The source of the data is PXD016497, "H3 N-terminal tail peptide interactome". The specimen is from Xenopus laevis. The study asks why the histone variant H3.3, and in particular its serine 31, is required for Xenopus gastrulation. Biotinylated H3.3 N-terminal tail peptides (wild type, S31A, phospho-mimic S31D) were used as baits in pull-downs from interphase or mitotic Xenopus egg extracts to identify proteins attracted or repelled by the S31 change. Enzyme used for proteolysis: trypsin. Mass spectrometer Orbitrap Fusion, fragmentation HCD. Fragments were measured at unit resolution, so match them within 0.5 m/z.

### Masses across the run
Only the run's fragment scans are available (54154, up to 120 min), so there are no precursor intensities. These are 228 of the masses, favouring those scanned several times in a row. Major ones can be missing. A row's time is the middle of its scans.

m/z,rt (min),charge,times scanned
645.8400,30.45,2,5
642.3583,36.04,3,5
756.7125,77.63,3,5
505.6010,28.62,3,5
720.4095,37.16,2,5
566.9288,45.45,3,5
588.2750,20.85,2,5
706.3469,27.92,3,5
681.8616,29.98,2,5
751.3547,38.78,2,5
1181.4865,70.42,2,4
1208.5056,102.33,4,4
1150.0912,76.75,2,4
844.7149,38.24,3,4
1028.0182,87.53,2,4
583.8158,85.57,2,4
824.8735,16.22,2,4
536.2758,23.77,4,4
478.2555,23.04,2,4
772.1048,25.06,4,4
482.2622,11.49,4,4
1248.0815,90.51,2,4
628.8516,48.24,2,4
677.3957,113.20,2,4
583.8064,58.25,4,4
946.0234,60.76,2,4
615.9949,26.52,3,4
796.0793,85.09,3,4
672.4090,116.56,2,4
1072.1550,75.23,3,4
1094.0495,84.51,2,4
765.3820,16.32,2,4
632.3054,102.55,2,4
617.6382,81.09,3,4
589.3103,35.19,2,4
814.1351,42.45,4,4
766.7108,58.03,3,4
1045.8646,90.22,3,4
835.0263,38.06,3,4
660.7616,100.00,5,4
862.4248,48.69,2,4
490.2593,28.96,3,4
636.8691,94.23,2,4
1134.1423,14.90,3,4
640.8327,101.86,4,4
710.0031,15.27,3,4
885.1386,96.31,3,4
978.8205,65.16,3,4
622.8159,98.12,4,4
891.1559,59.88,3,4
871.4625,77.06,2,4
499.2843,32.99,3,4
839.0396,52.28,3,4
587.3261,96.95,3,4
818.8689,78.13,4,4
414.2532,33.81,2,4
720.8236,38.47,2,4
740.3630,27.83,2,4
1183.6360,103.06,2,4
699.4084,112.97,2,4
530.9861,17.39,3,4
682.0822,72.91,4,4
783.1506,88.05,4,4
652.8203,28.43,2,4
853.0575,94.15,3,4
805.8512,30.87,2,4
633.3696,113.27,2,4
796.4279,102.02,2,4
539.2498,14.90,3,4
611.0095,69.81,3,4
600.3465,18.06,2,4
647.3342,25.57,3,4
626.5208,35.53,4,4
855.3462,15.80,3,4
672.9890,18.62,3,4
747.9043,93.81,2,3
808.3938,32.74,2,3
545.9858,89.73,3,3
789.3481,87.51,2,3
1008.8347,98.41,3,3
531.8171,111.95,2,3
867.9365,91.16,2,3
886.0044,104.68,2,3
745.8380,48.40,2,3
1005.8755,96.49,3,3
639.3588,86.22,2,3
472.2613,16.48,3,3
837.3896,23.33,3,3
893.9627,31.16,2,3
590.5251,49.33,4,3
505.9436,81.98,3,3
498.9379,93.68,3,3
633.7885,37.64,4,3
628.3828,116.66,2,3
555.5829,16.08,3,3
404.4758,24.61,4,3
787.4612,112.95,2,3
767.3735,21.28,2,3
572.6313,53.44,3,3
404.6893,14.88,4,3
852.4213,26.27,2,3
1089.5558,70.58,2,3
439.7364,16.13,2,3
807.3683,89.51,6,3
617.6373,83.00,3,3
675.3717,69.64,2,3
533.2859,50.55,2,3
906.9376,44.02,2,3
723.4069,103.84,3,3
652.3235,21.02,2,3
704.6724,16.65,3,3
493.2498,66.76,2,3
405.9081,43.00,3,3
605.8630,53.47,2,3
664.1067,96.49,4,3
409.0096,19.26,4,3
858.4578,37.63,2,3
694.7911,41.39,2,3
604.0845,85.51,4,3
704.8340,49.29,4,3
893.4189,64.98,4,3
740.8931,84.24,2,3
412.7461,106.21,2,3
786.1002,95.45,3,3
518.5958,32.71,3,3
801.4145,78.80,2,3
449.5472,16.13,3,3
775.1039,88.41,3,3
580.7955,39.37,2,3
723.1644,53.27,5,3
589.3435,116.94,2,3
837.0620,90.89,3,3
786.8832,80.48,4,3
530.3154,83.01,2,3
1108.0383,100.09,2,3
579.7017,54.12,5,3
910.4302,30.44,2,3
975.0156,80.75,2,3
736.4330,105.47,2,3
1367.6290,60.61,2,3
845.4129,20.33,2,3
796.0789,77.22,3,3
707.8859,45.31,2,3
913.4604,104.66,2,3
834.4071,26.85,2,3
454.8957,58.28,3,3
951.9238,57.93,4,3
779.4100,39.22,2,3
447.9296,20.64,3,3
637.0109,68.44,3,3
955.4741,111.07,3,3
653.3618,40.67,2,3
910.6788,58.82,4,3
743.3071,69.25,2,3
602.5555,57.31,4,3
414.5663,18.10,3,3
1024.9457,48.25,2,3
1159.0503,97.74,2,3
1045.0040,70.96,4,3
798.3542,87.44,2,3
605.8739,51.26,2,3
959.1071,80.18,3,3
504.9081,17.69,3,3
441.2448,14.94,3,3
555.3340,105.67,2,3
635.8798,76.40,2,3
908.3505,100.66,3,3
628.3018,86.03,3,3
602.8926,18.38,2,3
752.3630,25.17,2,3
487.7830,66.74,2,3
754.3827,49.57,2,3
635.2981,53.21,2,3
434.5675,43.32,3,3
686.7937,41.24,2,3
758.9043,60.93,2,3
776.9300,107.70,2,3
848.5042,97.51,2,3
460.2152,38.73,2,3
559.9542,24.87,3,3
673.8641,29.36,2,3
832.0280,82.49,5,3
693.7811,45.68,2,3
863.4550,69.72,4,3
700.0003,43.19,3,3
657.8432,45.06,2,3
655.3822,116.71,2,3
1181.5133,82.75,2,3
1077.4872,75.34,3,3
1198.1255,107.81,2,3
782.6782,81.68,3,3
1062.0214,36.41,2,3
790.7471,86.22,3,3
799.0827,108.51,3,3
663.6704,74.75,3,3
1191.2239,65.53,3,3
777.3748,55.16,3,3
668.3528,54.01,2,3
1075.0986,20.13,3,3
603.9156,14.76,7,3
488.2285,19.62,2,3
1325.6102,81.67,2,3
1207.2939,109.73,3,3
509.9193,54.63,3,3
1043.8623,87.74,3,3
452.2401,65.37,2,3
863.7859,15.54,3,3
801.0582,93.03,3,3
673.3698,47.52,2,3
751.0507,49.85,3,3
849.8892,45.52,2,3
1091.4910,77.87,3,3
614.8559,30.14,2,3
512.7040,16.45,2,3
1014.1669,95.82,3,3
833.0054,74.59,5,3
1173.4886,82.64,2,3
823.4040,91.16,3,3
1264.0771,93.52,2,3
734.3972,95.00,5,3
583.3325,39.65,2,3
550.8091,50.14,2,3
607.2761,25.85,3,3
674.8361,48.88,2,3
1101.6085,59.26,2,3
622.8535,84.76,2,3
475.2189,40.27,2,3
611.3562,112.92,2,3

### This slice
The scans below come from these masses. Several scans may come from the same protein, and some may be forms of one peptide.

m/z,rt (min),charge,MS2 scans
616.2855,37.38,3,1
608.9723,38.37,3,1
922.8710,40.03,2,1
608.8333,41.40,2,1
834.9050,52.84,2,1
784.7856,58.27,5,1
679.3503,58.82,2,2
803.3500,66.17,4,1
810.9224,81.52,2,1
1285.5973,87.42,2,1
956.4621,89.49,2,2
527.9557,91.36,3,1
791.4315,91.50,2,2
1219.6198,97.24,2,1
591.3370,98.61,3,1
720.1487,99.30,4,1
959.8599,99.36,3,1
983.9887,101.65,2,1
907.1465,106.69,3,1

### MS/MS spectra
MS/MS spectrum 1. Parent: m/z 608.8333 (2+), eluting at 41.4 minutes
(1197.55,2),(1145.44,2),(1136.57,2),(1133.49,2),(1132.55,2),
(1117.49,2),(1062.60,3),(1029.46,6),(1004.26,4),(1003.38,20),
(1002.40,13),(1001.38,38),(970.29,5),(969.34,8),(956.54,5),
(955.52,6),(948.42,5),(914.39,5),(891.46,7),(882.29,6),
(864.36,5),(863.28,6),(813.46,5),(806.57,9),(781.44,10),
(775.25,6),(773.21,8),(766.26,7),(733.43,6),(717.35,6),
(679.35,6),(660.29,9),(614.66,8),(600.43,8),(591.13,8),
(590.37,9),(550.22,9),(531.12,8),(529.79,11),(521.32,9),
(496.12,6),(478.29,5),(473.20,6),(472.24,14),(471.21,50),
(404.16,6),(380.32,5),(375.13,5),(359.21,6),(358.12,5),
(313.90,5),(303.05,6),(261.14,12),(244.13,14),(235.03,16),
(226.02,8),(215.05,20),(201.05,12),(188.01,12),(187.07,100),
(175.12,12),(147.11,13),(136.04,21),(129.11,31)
Interpreted peaks: no ion series assigned
Candidate peptides: unidentified

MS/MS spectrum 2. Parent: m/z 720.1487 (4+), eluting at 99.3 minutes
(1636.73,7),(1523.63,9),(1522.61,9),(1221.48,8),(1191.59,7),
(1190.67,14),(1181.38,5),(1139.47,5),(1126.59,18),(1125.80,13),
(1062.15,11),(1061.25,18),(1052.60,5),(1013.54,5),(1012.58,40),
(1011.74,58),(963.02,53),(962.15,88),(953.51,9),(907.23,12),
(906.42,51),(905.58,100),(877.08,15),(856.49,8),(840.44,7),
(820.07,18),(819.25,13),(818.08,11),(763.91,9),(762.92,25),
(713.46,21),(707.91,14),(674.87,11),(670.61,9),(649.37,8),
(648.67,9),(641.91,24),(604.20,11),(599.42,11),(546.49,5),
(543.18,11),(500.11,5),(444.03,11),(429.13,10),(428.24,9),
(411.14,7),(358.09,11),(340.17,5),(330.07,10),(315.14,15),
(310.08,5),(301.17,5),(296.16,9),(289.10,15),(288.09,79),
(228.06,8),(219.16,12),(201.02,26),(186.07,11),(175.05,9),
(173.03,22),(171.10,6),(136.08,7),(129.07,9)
Interpreted peaks: y1 175.05 | y2 288.09 | y7 840.44 | y11++ 599.42 | y12++ 649.37 | y13++ 713.46 | y14++ 762.92 | y15++ 819.25 | y16++ 877.08 | y17++ 905.58 | y17+++ 604.20 | y18+++ 641.91 | y19++ 1011.74 | y19+++ 674.87 | y20++ 1061.25 | y20+++ 707.91 | y21++ 1125.80 | b2 201.02 | b4 428.24 | b8 856.49 | y22-H2O++ 1181.38 | b3-H2O 296.16 | b4-NH3 411.14 | a2 173.03 | y18++ or b19++ 962.15
Candidate peptides:
- LSINAEEVVLGDLVEVKGGDRIPADLR 0.99
Source protein: Sodium/potassium-transporting ATPase subunit alpha-1 (atp1a1, Q92123)

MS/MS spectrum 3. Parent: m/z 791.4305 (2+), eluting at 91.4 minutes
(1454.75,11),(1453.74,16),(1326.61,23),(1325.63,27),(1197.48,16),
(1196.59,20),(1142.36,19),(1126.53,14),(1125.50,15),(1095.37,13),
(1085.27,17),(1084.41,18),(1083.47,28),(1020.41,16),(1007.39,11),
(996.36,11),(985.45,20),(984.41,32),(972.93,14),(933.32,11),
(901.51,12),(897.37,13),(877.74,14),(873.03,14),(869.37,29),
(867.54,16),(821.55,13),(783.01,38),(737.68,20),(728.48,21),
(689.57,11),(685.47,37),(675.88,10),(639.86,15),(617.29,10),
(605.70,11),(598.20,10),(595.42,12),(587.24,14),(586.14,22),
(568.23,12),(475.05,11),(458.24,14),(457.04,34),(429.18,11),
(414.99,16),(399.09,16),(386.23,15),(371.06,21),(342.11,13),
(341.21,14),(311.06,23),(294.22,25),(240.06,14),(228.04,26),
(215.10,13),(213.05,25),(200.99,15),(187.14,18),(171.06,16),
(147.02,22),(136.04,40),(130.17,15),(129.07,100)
Interpreted peaks: y1 147.02 | y2 294.22 | y3 457.04 | y4 586.14 | y5 685.47 | y7 869.37 | y8 984.41 | y9 1083.47 | y10 1196.59 | y11 1325.63 | y12 1453.74 | b3 386.23 | b5 598.20 | b8 897.37 | b9 996.36 | b10 1125.50 | y1-H2O 129.07 | y4-H2O 568.23 | b2-NH3 240.06 | Y immonium 136.04 | y3 iso1 458.24 | y8 iso1 985.45 | y9 iso1 1084.41 | y10 iso1 1197.48 | y11 iso1 1326.61 | y12 iso1 1454.75
Candidate peptides:
- KQELVDALVEYFK 0.99
Source protein: DNA helicase (xrcc6.L, Q6AZR6)

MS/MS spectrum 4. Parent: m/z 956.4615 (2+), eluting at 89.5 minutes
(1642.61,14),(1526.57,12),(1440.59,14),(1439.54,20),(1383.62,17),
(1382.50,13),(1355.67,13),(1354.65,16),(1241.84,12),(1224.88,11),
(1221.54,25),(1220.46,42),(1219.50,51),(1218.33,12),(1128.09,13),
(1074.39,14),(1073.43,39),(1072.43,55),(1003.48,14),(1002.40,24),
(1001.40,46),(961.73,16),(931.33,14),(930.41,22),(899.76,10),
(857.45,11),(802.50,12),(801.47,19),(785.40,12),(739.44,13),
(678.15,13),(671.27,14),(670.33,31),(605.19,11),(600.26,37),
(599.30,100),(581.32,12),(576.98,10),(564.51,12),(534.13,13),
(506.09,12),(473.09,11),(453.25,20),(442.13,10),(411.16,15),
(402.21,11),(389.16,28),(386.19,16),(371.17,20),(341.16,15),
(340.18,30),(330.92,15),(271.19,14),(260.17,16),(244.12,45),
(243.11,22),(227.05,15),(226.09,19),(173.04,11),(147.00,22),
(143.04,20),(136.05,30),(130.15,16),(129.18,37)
Interpreted peaks: y1 147.00 | y2 260.17 | y3 389.16 | y5 599.30 | y6 670.33 | y7 801.47 | y8 930.41 | y9 1001.40 | y10 1072.43 | y11 1219.50 | y13 1439.54 | y14 1526.57 | b2 143.04 | b3 271.19 | b4 386.19 | b5 473.09 | y3-H2O 371.17 | y5-H2O 581.32 | a3 or y2-NH3 243.11 | y12 or a14 1382.50 | Y immonium 136.05 | y5 iso1 600.26 | y6 iso1 671.27 | y7 iso1 802.50 | y8 iso1 931.33 | y9 iso1 1002.40 | y10 iso1 1073.43 | y11 iso1 1220.46 | y13 iso1 1440.59
Candidate peptides:
- AAQDSGYFAAEMAPIELK 0.99
Source protein: Acaa2-prov protein (acaa2.L, Q7ZTL1)

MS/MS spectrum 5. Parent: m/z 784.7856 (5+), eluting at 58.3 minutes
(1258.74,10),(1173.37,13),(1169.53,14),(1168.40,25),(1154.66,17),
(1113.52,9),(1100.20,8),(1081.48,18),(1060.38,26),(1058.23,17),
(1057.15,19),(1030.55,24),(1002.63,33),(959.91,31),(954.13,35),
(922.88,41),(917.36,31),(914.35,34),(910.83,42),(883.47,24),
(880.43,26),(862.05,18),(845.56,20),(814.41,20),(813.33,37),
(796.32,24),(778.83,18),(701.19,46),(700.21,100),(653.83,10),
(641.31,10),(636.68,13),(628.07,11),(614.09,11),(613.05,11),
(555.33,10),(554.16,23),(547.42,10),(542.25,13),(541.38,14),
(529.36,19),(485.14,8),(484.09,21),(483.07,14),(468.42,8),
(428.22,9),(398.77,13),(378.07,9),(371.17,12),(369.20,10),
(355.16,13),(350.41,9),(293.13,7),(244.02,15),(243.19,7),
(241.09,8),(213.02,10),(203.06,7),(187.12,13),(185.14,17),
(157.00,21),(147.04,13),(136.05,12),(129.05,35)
Interpreted peaks: y1 147.04 | y3 355.16 | y4 484.09 | y5 613.05 | y6 700.21 | y7 813.33 | y8 914.35 | y25+++ 954.13 | b2 185.14 | b4 428.22 | b9 1060.38 | b10 1173.37 | b26+++ 1002.63 | y1-H2O 129.05 | y7-NH3 796.32 | a2 157.00 | Y immonium 136.05 | y4 iso1 485.14 | y6 iso1 701.19 | y7 iso1 814.41
Candidate peptides:
- ALDQFKEEVIFSDKGYVVEHPTSQQETISEEHAK selected as M+1 0.70
- ALDQFKEEVIFSDKGYVVEHPTSQ(deam)QETISEEHAK 0.10
- ALDQFKEEVIFSDKGYVVEHPTSQQ(deam)ETISEEHAK 0.05
- another sequence or form 0.15
Source protein: Reticulon (XELAEV_18026089mg, A0A974HII8)

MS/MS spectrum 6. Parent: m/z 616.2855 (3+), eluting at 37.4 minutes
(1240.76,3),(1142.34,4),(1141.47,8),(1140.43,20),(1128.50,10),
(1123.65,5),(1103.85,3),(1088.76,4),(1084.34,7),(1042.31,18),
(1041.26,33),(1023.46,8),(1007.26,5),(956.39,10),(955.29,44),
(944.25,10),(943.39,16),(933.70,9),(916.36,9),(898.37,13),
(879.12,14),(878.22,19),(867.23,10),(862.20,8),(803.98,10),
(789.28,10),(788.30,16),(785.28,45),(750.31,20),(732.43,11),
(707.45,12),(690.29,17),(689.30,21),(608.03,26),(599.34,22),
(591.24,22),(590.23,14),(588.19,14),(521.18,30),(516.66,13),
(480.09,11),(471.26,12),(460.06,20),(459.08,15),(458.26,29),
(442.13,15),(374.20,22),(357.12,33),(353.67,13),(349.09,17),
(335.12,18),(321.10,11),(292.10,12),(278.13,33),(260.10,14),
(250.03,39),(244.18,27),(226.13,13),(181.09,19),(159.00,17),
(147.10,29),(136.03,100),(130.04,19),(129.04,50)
Interpreted peaks: y1 147.10 | y3 321.10 | y4 458.26 | y6 750.31 | y7 878.22 | y8 1041.26 | y8++ 521.18 | y9 1140.43 | b3 349.09 | b5 608.03 | y1-H2O 129.04 | b4-NH3 460.06 | b5-H2O 590.23 | b6-H2O 689.30 | b7-H2O 788.30 | Y immonium 136.03 | b7-H2O iso1 789.28 | y8 iso1 1042.31 | y9 iso1 1141.47
Candidate peptides:
- QGYQMVVYQEYHSSK 0.99
Source protein: Vitellogenin-A2 (P18709)

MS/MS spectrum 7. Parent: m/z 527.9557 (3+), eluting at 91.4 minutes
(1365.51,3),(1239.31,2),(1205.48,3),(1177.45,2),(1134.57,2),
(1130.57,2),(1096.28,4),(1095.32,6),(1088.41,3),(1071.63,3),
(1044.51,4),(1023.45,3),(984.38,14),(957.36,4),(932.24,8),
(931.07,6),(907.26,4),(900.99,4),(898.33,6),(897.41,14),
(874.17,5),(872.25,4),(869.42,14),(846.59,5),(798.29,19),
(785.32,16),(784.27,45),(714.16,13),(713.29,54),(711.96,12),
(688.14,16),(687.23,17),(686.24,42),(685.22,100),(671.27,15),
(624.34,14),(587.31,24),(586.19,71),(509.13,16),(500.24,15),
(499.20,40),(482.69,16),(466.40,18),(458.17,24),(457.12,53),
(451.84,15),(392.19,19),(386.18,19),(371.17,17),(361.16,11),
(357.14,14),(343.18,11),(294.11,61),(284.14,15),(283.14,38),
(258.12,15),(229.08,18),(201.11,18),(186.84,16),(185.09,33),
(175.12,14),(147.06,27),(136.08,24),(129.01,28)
The same neutral mass as scan 3, at another charge and at about the same time. Recurring here: that scan's b8, y1, y2, y3, y4, y5, y7 and y8.
Interpreted peaks: y1 147.06 | y2 294.11 | y3 457.12 | y4 586.19 | y5 685.22 | y5++ 343.18 | y6 798.29 | y7 869.42 | y8 984.38 | b3 386.18 | b4 499.20 | b6 713.29 | b6++ 357.14 | b7 784.27 | b8 897.41 | y1-H2O or b2++ 129.01 | a2 or y3++ 229.08 | Y immonium 136.08 | b4 iso1 500.24 | y4 iso1 587.31 | y5 iso1 686.24 | b6 iso1 714.16 | b7 iso1 785.32 | b8 iso1 898.33
Candidate peptides:
- KQELVDALVEYFK 0.99
Source protein: DNA helicase (xrcc6.L, Q6AZR6)

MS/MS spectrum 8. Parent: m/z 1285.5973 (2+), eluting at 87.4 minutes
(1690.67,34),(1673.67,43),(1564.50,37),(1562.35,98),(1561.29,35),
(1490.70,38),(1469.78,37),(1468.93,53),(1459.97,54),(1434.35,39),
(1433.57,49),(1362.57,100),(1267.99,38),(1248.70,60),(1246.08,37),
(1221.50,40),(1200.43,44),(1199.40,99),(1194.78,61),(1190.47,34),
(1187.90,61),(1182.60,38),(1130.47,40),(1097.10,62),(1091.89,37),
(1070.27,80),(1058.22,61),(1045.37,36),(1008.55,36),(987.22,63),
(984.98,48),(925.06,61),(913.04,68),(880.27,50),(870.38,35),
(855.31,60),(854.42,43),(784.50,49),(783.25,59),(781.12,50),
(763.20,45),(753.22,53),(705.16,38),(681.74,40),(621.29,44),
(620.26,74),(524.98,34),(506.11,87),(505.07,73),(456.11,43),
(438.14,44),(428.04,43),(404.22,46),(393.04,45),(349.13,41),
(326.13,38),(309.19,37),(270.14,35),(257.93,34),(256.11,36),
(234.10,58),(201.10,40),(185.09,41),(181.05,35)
Interpreted peaks: y2 234.10 | y4 404.22 | y5 505.07 | y6 620.26 | y7 783.25 | y8 854.42 | y10 1070.27 | y11 1199.40 | y12 1362.57 | y12++ 681.74 | y13 1433.57 | y14 1562.35 | y15 1690.67 | b2 201.10 | b3 257.93 | b5 456.11 | b8 781.12 | b9 880.27 | b10 1008.55 | b5-H2O 438.14 | b8-H2O 763.20 | y11 iso1 1200.43
Candidate peptides:
- AEGPTPDIVQEAYESEAYDTGISK 0.99
Source protein: Reticulon (XELAEV_18026089mg, A0A974HII8)

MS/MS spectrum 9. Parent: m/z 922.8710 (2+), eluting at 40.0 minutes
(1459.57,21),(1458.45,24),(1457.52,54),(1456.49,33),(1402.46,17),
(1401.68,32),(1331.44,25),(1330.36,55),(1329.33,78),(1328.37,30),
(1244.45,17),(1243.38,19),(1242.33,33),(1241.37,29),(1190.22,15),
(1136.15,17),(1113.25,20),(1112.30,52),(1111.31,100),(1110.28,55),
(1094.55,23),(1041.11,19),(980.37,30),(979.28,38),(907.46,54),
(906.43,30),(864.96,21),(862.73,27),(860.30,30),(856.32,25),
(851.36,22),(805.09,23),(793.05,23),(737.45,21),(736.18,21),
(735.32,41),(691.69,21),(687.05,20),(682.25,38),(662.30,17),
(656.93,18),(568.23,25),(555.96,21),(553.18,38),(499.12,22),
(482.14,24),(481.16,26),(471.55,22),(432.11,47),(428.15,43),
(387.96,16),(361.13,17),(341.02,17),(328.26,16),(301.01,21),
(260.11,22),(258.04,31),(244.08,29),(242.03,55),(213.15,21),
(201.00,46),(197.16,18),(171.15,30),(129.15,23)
Interpreted peaks: y2 244.08 | y3 301.01 | y4 432.11 | y7 735.32 | y9 979.28 | y11 1241.37 | y12 1328.37 | y14 1456.49 | b3 260.11 | b3-H2O 242.03 | b5-H2O 428.15 | b6-H2O 499.12 | a4 361.13 | y10 or b11 1110.28 | y7 iso1 736.18
Candidate peptides:
- TSAEGASMMEDSSEMGPK 0.99
Source protein: Vitellogenin-A2 (P18709)

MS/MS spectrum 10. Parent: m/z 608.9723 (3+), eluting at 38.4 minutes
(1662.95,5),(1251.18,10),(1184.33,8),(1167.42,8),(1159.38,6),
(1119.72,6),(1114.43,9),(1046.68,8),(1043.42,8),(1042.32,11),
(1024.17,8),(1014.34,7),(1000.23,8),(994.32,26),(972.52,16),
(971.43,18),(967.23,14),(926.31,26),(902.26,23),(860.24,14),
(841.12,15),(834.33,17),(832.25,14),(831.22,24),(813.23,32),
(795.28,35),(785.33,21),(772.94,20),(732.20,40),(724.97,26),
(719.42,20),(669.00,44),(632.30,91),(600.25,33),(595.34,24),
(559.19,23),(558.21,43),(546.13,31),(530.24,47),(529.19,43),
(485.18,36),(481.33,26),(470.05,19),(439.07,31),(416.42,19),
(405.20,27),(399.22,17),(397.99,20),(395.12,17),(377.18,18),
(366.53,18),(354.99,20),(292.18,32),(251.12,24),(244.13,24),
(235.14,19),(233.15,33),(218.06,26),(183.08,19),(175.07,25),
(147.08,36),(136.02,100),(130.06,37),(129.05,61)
Interpreted peaks: y1 147.08 | y4 546.13 | y6 732.20 | y6++ 366.53 | y7 831.22 | y7++ 416.42 | y8 902.26 | b4 485.18 | b5 632.30 | b6 795.28 | b6++ 397.99 | b8 994.32 | b3-NH3 354.99 | a1 or y1-H2O 129.05 | Y immonium 136.02 | y7 iso1 832.25
Candidate peptides:
- RNTIFYQAVGEHDFK 0.99
Source protein: Vitellogenin-A2 (P18709)

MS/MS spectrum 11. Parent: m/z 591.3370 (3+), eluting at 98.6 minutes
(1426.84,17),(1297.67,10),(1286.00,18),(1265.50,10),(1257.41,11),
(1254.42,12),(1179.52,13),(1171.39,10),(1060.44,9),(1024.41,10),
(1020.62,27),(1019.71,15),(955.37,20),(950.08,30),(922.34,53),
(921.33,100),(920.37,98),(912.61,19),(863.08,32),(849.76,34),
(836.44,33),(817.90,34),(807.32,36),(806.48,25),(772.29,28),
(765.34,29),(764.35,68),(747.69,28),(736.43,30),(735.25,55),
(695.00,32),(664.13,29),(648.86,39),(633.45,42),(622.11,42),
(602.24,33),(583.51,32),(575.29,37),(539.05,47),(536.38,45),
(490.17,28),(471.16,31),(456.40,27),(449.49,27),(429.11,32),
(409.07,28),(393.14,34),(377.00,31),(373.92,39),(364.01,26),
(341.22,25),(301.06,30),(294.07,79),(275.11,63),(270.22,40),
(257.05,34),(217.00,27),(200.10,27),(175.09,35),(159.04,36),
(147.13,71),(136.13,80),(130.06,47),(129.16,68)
Interpreted peaks: y1 147.13 | y2 275.11 | y3 373.92 | y5++ 301.06 | y6 764.35 | y8 920.37 | y9 1019.71 | b6 539.05 | b8++ 377.00 | b12 1171.39 | y2-H2O 257.05 | Y immonium 136.13 | y6 iso1 765.34
Candidate peptides:
- LGPDVGLTVGVYNLVQK 0.99
Source protein: DNA helicase (xrcc6.L, Q6AZR6)

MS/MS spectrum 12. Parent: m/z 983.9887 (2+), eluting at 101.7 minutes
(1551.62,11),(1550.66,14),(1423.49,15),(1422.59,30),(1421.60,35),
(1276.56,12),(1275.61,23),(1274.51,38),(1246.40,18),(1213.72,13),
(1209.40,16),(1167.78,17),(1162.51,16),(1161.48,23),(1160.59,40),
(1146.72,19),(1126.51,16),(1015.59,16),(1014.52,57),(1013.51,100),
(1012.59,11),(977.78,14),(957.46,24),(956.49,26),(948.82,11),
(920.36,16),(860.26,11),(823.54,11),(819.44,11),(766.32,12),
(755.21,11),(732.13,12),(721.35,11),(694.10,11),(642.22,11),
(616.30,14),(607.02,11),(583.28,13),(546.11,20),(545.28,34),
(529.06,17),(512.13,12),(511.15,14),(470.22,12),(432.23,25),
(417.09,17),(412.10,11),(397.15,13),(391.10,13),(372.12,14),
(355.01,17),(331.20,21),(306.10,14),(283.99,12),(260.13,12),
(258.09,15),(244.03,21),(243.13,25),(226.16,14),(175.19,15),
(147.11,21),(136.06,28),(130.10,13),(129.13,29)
Interpreted peaks: y2 260.13 | y3 331.20 | y4 432.23 | y5 545.28 | y8 956.49 | y9 1013.51 | y10 1160.59 | y11 1274.51 | y12 1421.60 | y13 1550.66 | b4 417.09 | b5 546.11 | y1-H2O 129.13 | y2-NH3 243.13 | b5-NH3 529.06 | y1 or a2 147.11 | y9 iso1 1014.52 | y10 iso1 1161.48 | y11 iso1 1275.61 | y13 iso1 1551.62
Candidate peptides:
- SSNQEFNFGPWQLTAIK 0.99
Source protein: TIP41-like protein (tiprl, Q6IRA8)

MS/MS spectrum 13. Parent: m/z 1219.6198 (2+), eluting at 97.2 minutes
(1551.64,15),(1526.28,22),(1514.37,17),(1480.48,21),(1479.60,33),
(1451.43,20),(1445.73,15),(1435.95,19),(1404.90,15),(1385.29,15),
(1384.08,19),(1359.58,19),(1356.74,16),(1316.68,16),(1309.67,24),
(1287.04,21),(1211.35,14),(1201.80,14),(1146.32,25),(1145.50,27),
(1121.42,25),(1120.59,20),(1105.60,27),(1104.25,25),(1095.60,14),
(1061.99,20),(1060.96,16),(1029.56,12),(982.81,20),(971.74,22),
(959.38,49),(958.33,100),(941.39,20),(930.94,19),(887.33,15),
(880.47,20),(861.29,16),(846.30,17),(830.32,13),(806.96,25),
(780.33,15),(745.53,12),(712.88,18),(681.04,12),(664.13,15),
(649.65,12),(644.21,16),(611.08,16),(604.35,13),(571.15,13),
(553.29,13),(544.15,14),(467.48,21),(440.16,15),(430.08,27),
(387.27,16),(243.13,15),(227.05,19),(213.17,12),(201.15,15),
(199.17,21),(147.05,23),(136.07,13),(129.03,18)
Interpreted peaks: y1 147.05 | y4 430.08 | y5 544.15 | y8 861.29 | y9 958.33 | y10 1121.42 | b6 571.15 | b12 1316.68 | b13 1479.60 | y1-H2O 129.03 | y9-NH3 941.39 | Y immonium 136.07 | y9 iso1 959.38 | b13 iso1 1480.48
Candidate peptides:
- IGSLAEEFKELVYPPGYNPEGK selected as M+1 0.85
- another sequence or form 0.15
Source protein: DNA helicase (xrcc6.L, Q6AZR6)

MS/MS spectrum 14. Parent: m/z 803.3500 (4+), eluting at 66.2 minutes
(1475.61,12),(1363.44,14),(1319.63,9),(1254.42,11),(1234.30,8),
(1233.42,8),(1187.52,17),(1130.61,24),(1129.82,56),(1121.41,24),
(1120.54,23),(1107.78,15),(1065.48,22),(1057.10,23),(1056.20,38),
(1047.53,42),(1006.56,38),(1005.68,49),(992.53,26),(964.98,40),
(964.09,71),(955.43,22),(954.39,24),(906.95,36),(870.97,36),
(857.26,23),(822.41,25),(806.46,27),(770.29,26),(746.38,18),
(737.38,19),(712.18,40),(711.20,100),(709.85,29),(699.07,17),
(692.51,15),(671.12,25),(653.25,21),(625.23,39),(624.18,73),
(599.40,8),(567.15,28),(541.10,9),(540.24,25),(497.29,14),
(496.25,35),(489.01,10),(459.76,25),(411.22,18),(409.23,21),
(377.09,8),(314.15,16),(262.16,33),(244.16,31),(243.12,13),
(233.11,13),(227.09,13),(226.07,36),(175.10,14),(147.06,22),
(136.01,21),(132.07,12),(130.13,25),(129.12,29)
Interpreted peaks: y1 147.06 | y2 262.16 | y3 409.23 | y4 496.25 | y5 567.15 | y6 624.18 | y7 711.20 | b2 233.11 | b5 540.24 | b6 671.12 | b7 857.26 | b10 1233.42 | b13++ 806.46 | b14++ 870.97 | b16++ 964.09 | b19++ 1129.82 | b26++ 1475.61 | b6-H2O 653.25 | b19-H2O++ 1120.54 | y4 iso1 497.29 | b5 iso1 541.10 | y6 iso1 625.23 | y7 iso1 712.18
Candidate peptides:
- MTVAHMWFDNQIHEADTTENQSGASFDK 0.99
Source protein: Sodium/potassium-transporting ATPase subunit alpha-1 (atp1a1, Q92123)

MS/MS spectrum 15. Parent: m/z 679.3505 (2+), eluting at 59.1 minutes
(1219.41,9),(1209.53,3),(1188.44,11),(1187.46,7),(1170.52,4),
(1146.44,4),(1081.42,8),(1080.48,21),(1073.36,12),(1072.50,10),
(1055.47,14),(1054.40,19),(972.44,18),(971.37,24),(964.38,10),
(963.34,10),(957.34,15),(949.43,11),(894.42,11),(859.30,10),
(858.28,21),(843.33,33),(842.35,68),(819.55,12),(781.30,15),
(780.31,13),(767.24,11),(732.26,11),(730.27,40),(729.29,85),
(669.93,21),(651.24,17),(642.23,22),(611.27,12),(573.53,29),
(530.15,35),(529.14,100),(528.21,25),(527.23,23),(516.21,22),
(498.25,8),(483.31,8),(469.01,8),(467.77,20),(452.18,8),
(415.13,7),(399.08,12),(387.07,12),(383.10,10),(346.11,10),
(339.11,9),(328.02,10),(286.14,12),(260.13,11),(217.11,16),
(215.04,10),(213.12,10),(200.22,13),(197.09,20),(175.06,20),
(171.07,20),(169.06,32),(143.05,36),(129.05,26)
Interpreted peaks: y1 175.06 | y4 529.14 | y5 642.23 | y6 729.29 | y7 842.35 | y8 971.37 | y9 1072.50 | y10 1187.46 | b2 171.07 | b4 387.07 | b5 516.21 | b10 1054.40 | y3-NH3 415.13 | y10-NH3 1170.52 | b5-H2O 498.25 | b6-H2O 611.27 | a2 143.05 | b3 or y2-H2O 286.14 | y4 iso1 530.15 | y6 iso1 730.27 | y7 iso1 843.33 | y8 iso1 972.44
Candidate peptides:
- GLDTEISIPQER 0.99
Source protein: Reticulon (XELAEV_18026089mg, A0A974HII8)

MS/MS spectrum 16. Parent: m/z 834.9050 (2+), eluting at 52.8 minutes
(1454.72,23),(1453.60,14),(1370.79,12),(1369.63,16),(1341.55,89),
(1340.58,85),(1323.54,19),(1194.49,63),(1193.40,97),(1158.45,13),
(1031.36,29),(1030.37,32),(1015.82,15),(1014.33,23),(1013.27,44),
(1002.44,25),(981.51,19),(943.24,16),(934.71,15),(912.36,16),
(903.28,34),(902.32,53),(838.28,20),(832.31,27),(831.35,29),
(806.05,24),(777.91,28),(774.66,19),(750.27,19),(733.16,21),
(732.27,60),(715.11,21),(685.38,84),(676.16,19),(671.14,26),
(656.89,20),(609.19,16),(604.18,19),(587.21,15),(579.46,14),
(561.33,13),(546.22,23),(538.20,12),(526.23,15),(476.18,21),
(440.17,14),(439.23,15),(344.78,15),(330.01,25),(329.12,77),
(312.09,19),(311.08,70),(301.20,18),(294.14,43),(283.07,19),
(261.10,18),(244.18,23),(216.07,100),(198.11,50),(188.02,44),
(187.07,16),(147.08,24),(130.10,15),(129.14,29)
Against scan 10, this peptide measures about 156.10 Da lighter. Recurring here: scan 10's y1, y4, y6, y7 and y8. Shifted by that mass: scan 10's b4 to 329.12 (b3 here), b5 to 476.18 (b4 here), b8 to 838.28 (b7 here).
Interpreted peaks: y1 147.08 | y2 294.14 | y4 546.22 | y6 732.27 | y7 831.35 | y8 902.32 | y9 1030.37 | y10 1193.40 | y11 1340.58 | y12 1453.60 | y13++ 777.91 | b2 216.07 | b3 329.12 | b4 476.18 | b7 838.28 | y1-H2O 129.14 | y11-NH3 1323.54 | b2-H2O 198.11 | b3-H2O 311.08 | b6-NH3 750.27 | a2 188.02 | a3 301.20 | y6 iso1 733.16 | y8 iso1 903.28 | y10 iso1 1194.49 | y11 iso1 1341.55
Candidate peptides:
- NTIFYQAVGEHDFK 0.99
Source protein: Vitellogenin-A2 (P18709)

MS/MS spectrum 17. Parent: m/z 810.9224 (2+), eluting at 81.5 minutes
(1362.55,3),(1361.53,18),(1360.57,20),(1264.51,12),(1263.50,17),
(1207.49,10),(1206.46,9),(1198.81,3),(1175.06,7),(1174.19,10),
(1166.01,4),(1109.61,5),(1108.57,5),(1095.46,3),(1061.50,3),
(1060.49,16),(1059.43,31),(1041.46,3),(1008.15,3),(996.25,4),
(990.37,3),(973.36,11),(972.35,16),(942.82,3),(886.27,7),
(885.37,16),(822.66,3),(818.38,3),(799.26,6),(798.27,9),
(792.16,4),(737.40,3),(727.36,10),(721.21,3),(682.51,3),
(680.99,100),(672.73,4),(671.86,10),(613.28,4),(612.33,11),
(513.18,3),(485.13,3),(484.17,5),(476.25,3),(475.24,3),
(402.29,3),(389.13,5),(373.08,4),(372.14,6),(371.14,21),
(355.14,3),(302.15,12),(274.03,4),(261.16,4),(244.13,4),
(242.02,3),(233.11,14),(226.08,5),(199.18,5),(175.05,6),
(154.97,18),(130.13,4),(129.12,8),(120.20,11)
Interpreted peaks: y1 175.05 | y2 274.03 | y3 371.14 | y4 484.17 | y5 612.33 | y6 727.36 | y7 798.27 | y8 885.37 | y9 972.35 | y10 1059.43 | y11 1206.46 | y12 1263.50 | y13 1360.57 | y13++ 680.99 | y14++ 737.40 | b2 261.16 | y10-H2O 1041.46 | y13-H2O++ 671.86 | a2 233.11 | y3 iso1 372.14 | y5 iso1 613.28 | y8 iso1 886.27 | y9 iso1 973.36 | y10 iso1 1060.49 | y12 iso1 1264.51 | y13 iso1 1361.53
Candidate peptides:
- FLPGFSSSADQLPVR 0.99
Source protein: Vitellogenin-A2 (P18709)

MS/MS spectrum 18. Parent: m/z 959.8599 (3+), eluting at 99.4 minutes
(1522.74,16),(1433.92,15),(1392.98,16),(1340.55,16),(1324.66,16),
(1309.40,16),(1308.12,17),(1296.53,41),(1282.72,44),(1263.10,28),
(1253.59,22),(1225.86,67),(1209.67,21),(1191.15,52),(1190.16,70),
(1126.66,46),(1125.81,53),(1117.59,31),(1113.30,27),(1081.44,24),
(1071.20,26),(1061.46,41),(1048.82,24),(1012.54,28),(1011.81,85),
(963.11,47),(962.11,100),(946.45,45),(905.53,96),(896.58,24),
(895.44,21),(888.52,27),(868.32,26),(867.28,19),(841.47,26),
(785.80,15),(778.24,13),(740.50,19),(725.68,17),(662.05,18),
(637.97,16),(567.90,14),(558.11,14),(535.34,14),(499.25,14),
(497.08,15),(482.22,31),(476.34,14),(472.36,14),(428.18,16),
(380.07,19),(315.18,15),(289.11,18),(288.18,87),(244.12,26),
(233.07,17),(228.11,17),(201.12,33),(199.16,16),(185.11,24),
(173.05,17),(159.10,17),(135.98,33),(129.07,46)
Same neutral mass as scan 2, at another charge and at about the same time. The peaks in common include that scan's b2, b4, y2, y19++, y20++ and y21++.
Interpreted peaks: y2 288.18 | y9 1012.54 | y12 1296.53 | y19++ 1011.81 | y20++ 1061.46 | y21++ 1125.81 | y22++ 1190.16 | y23++ 1225.86 | y24++ 1282.72 | b2 201.12 | b4 428.18 | b5 499.25 | b5-NH3 482.22 | a2 173.05 | y18++ or b19++ 962.11
Candidate peptides:
- LSINAEEVVLGDLVEVKGGDRIPADLR 0.99
Source protein: Sodium/potassium-transporting ATPase subunit alpha-1 (atp1a1, Q92123)

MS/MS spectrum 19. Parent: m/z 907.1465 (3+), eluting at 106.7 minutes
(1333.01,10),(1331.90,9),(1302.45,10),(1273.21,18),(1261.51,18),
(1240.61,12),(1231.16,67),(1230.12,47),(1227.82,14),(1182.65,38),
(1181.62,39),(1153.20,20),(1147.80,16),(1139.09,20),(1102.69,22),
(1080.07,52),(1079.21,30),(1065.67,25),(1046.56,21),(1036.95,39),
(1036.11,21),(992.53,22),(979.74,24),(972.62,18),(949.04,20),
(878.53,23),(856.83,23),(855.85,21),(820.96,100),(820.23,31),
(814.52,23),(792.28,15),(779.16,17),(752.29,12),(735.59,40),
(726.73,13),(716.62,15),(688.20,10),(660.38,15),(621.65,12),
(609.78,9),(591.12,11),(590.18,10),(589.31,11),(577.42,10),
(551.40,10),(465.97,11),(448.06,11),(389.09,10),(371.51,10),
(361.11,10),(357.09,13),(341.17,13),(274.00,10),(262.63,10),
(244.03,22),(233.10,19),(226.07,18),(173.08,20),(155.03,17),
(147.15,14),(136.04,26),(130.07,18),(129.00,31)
Interpreted peaks: y5 589.31 | y6 660.38 | y13++ 735.59 | y14++ 792.28 | y15++ 855.85 | y17++ 949.04 | y18++ 992.53 | y19++ 1036.11 | y21++ 1153.20 | y23++ 1230.12 | b24++ 1273.21 | a2 233.10 | y3-H2O or b3-NH3 341.17
Candidate peptides:
- FLPGFSSSADQLPVRIQTDAVMALR 0.99
Source protein: Vitellogenin-A2 (P18709)

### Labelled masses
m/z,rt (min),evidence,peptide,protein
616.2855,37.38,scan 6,QGYQMVVYQEYHSSK,Vitellogenin-A2 (P18709)
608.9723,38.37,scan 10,RNTIFYQAVGEHDFK,Vitellogenin-A2 (P18709)
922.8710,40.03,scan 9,TSAEGASMMEDSSEMGPK,Vitellogenin-A2 (P18709)
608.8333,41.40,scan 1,unlabelled,-
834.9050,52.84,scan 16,NTIFYQAVGEHDFK,Vitellogenin-A2 (P18709)
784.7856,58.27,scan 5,ALDQFKEEVIFSDKGYVVEHPTSQQETISEEHAK selected as M+1 (modification uncertain),Reticulon (A0A974HII8)
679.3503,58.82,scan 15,GLDTEISIPQER,Reticulon (A0A974HII8)
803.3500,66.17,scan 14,MTVAHMWFDNQIHEADTTENQSGASFDK,atp1a1
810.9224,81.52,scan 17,FLPGFSSSADQLPVR,Vitellogenin-A2 (P18709)
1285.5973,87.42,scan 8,AEGPTPDIVQEAYESEAYDTGISK,Reticulon (A0A974HII8)
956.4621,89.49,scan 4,AAQDSGYFAAEMAPIELK,acaa2.L
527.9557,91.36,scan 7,KQELVDALVEYFK,xrcc6.L
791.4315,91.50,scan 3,KQELVDALVEYFK,xrcc6.L
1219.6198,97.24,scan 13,IGSLAEEFKELVYPPGYNPEGK selected as M+1,xrcc6.L
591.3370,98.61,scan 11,LGPDVGLTVGVYNLVQK,xrcc6.L
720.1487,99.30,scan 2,LSINAEEVVLGDLVEVKGGDRIPADLR,atp1a1
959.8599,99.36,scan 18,LSINAEEVVLGDLVEVKGGDRIPADLR,atp1a1
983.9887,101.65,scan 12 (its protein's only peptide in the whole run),SSNQEFNFGPWQLTAIK,tiprl (rests on one peptide)
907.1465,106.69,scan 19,FLPGFSSSADQLPVRIQTDAVMALR,Vitellogenin-A2 (P18709)

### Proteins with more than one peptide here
- Scans 2, 14 and 18: 2 peptides of Sodium/potassium-transporting ATPase subunit alpha-1 (atp1a1, Q92123). These scans cover residues 180-206 and 388-415 of its 1025 residues.
- Scans 3, 7, 11 and 13: 3 peptides of DNA helicase (xrcc6.L, Q6AZR6). These scans cover residues 261-277, 516-537 and 597-609 of its 611 residues.
- Scans 5, 8 and 15: 3 peptides of Reticulon (XELAEV_18026089mg, A0A974HII8). These scans cover residues 208-241, 418-441 and 682-693 of its 1024 residues.
- Scans 6, 9, 10, 16, 17 and 19: 6 peptides of Vitellogenin-A2 (P18709). These scans cover residues 499-523, 953-970, 1014-1028 and 1352-1366 of its 1807 residues.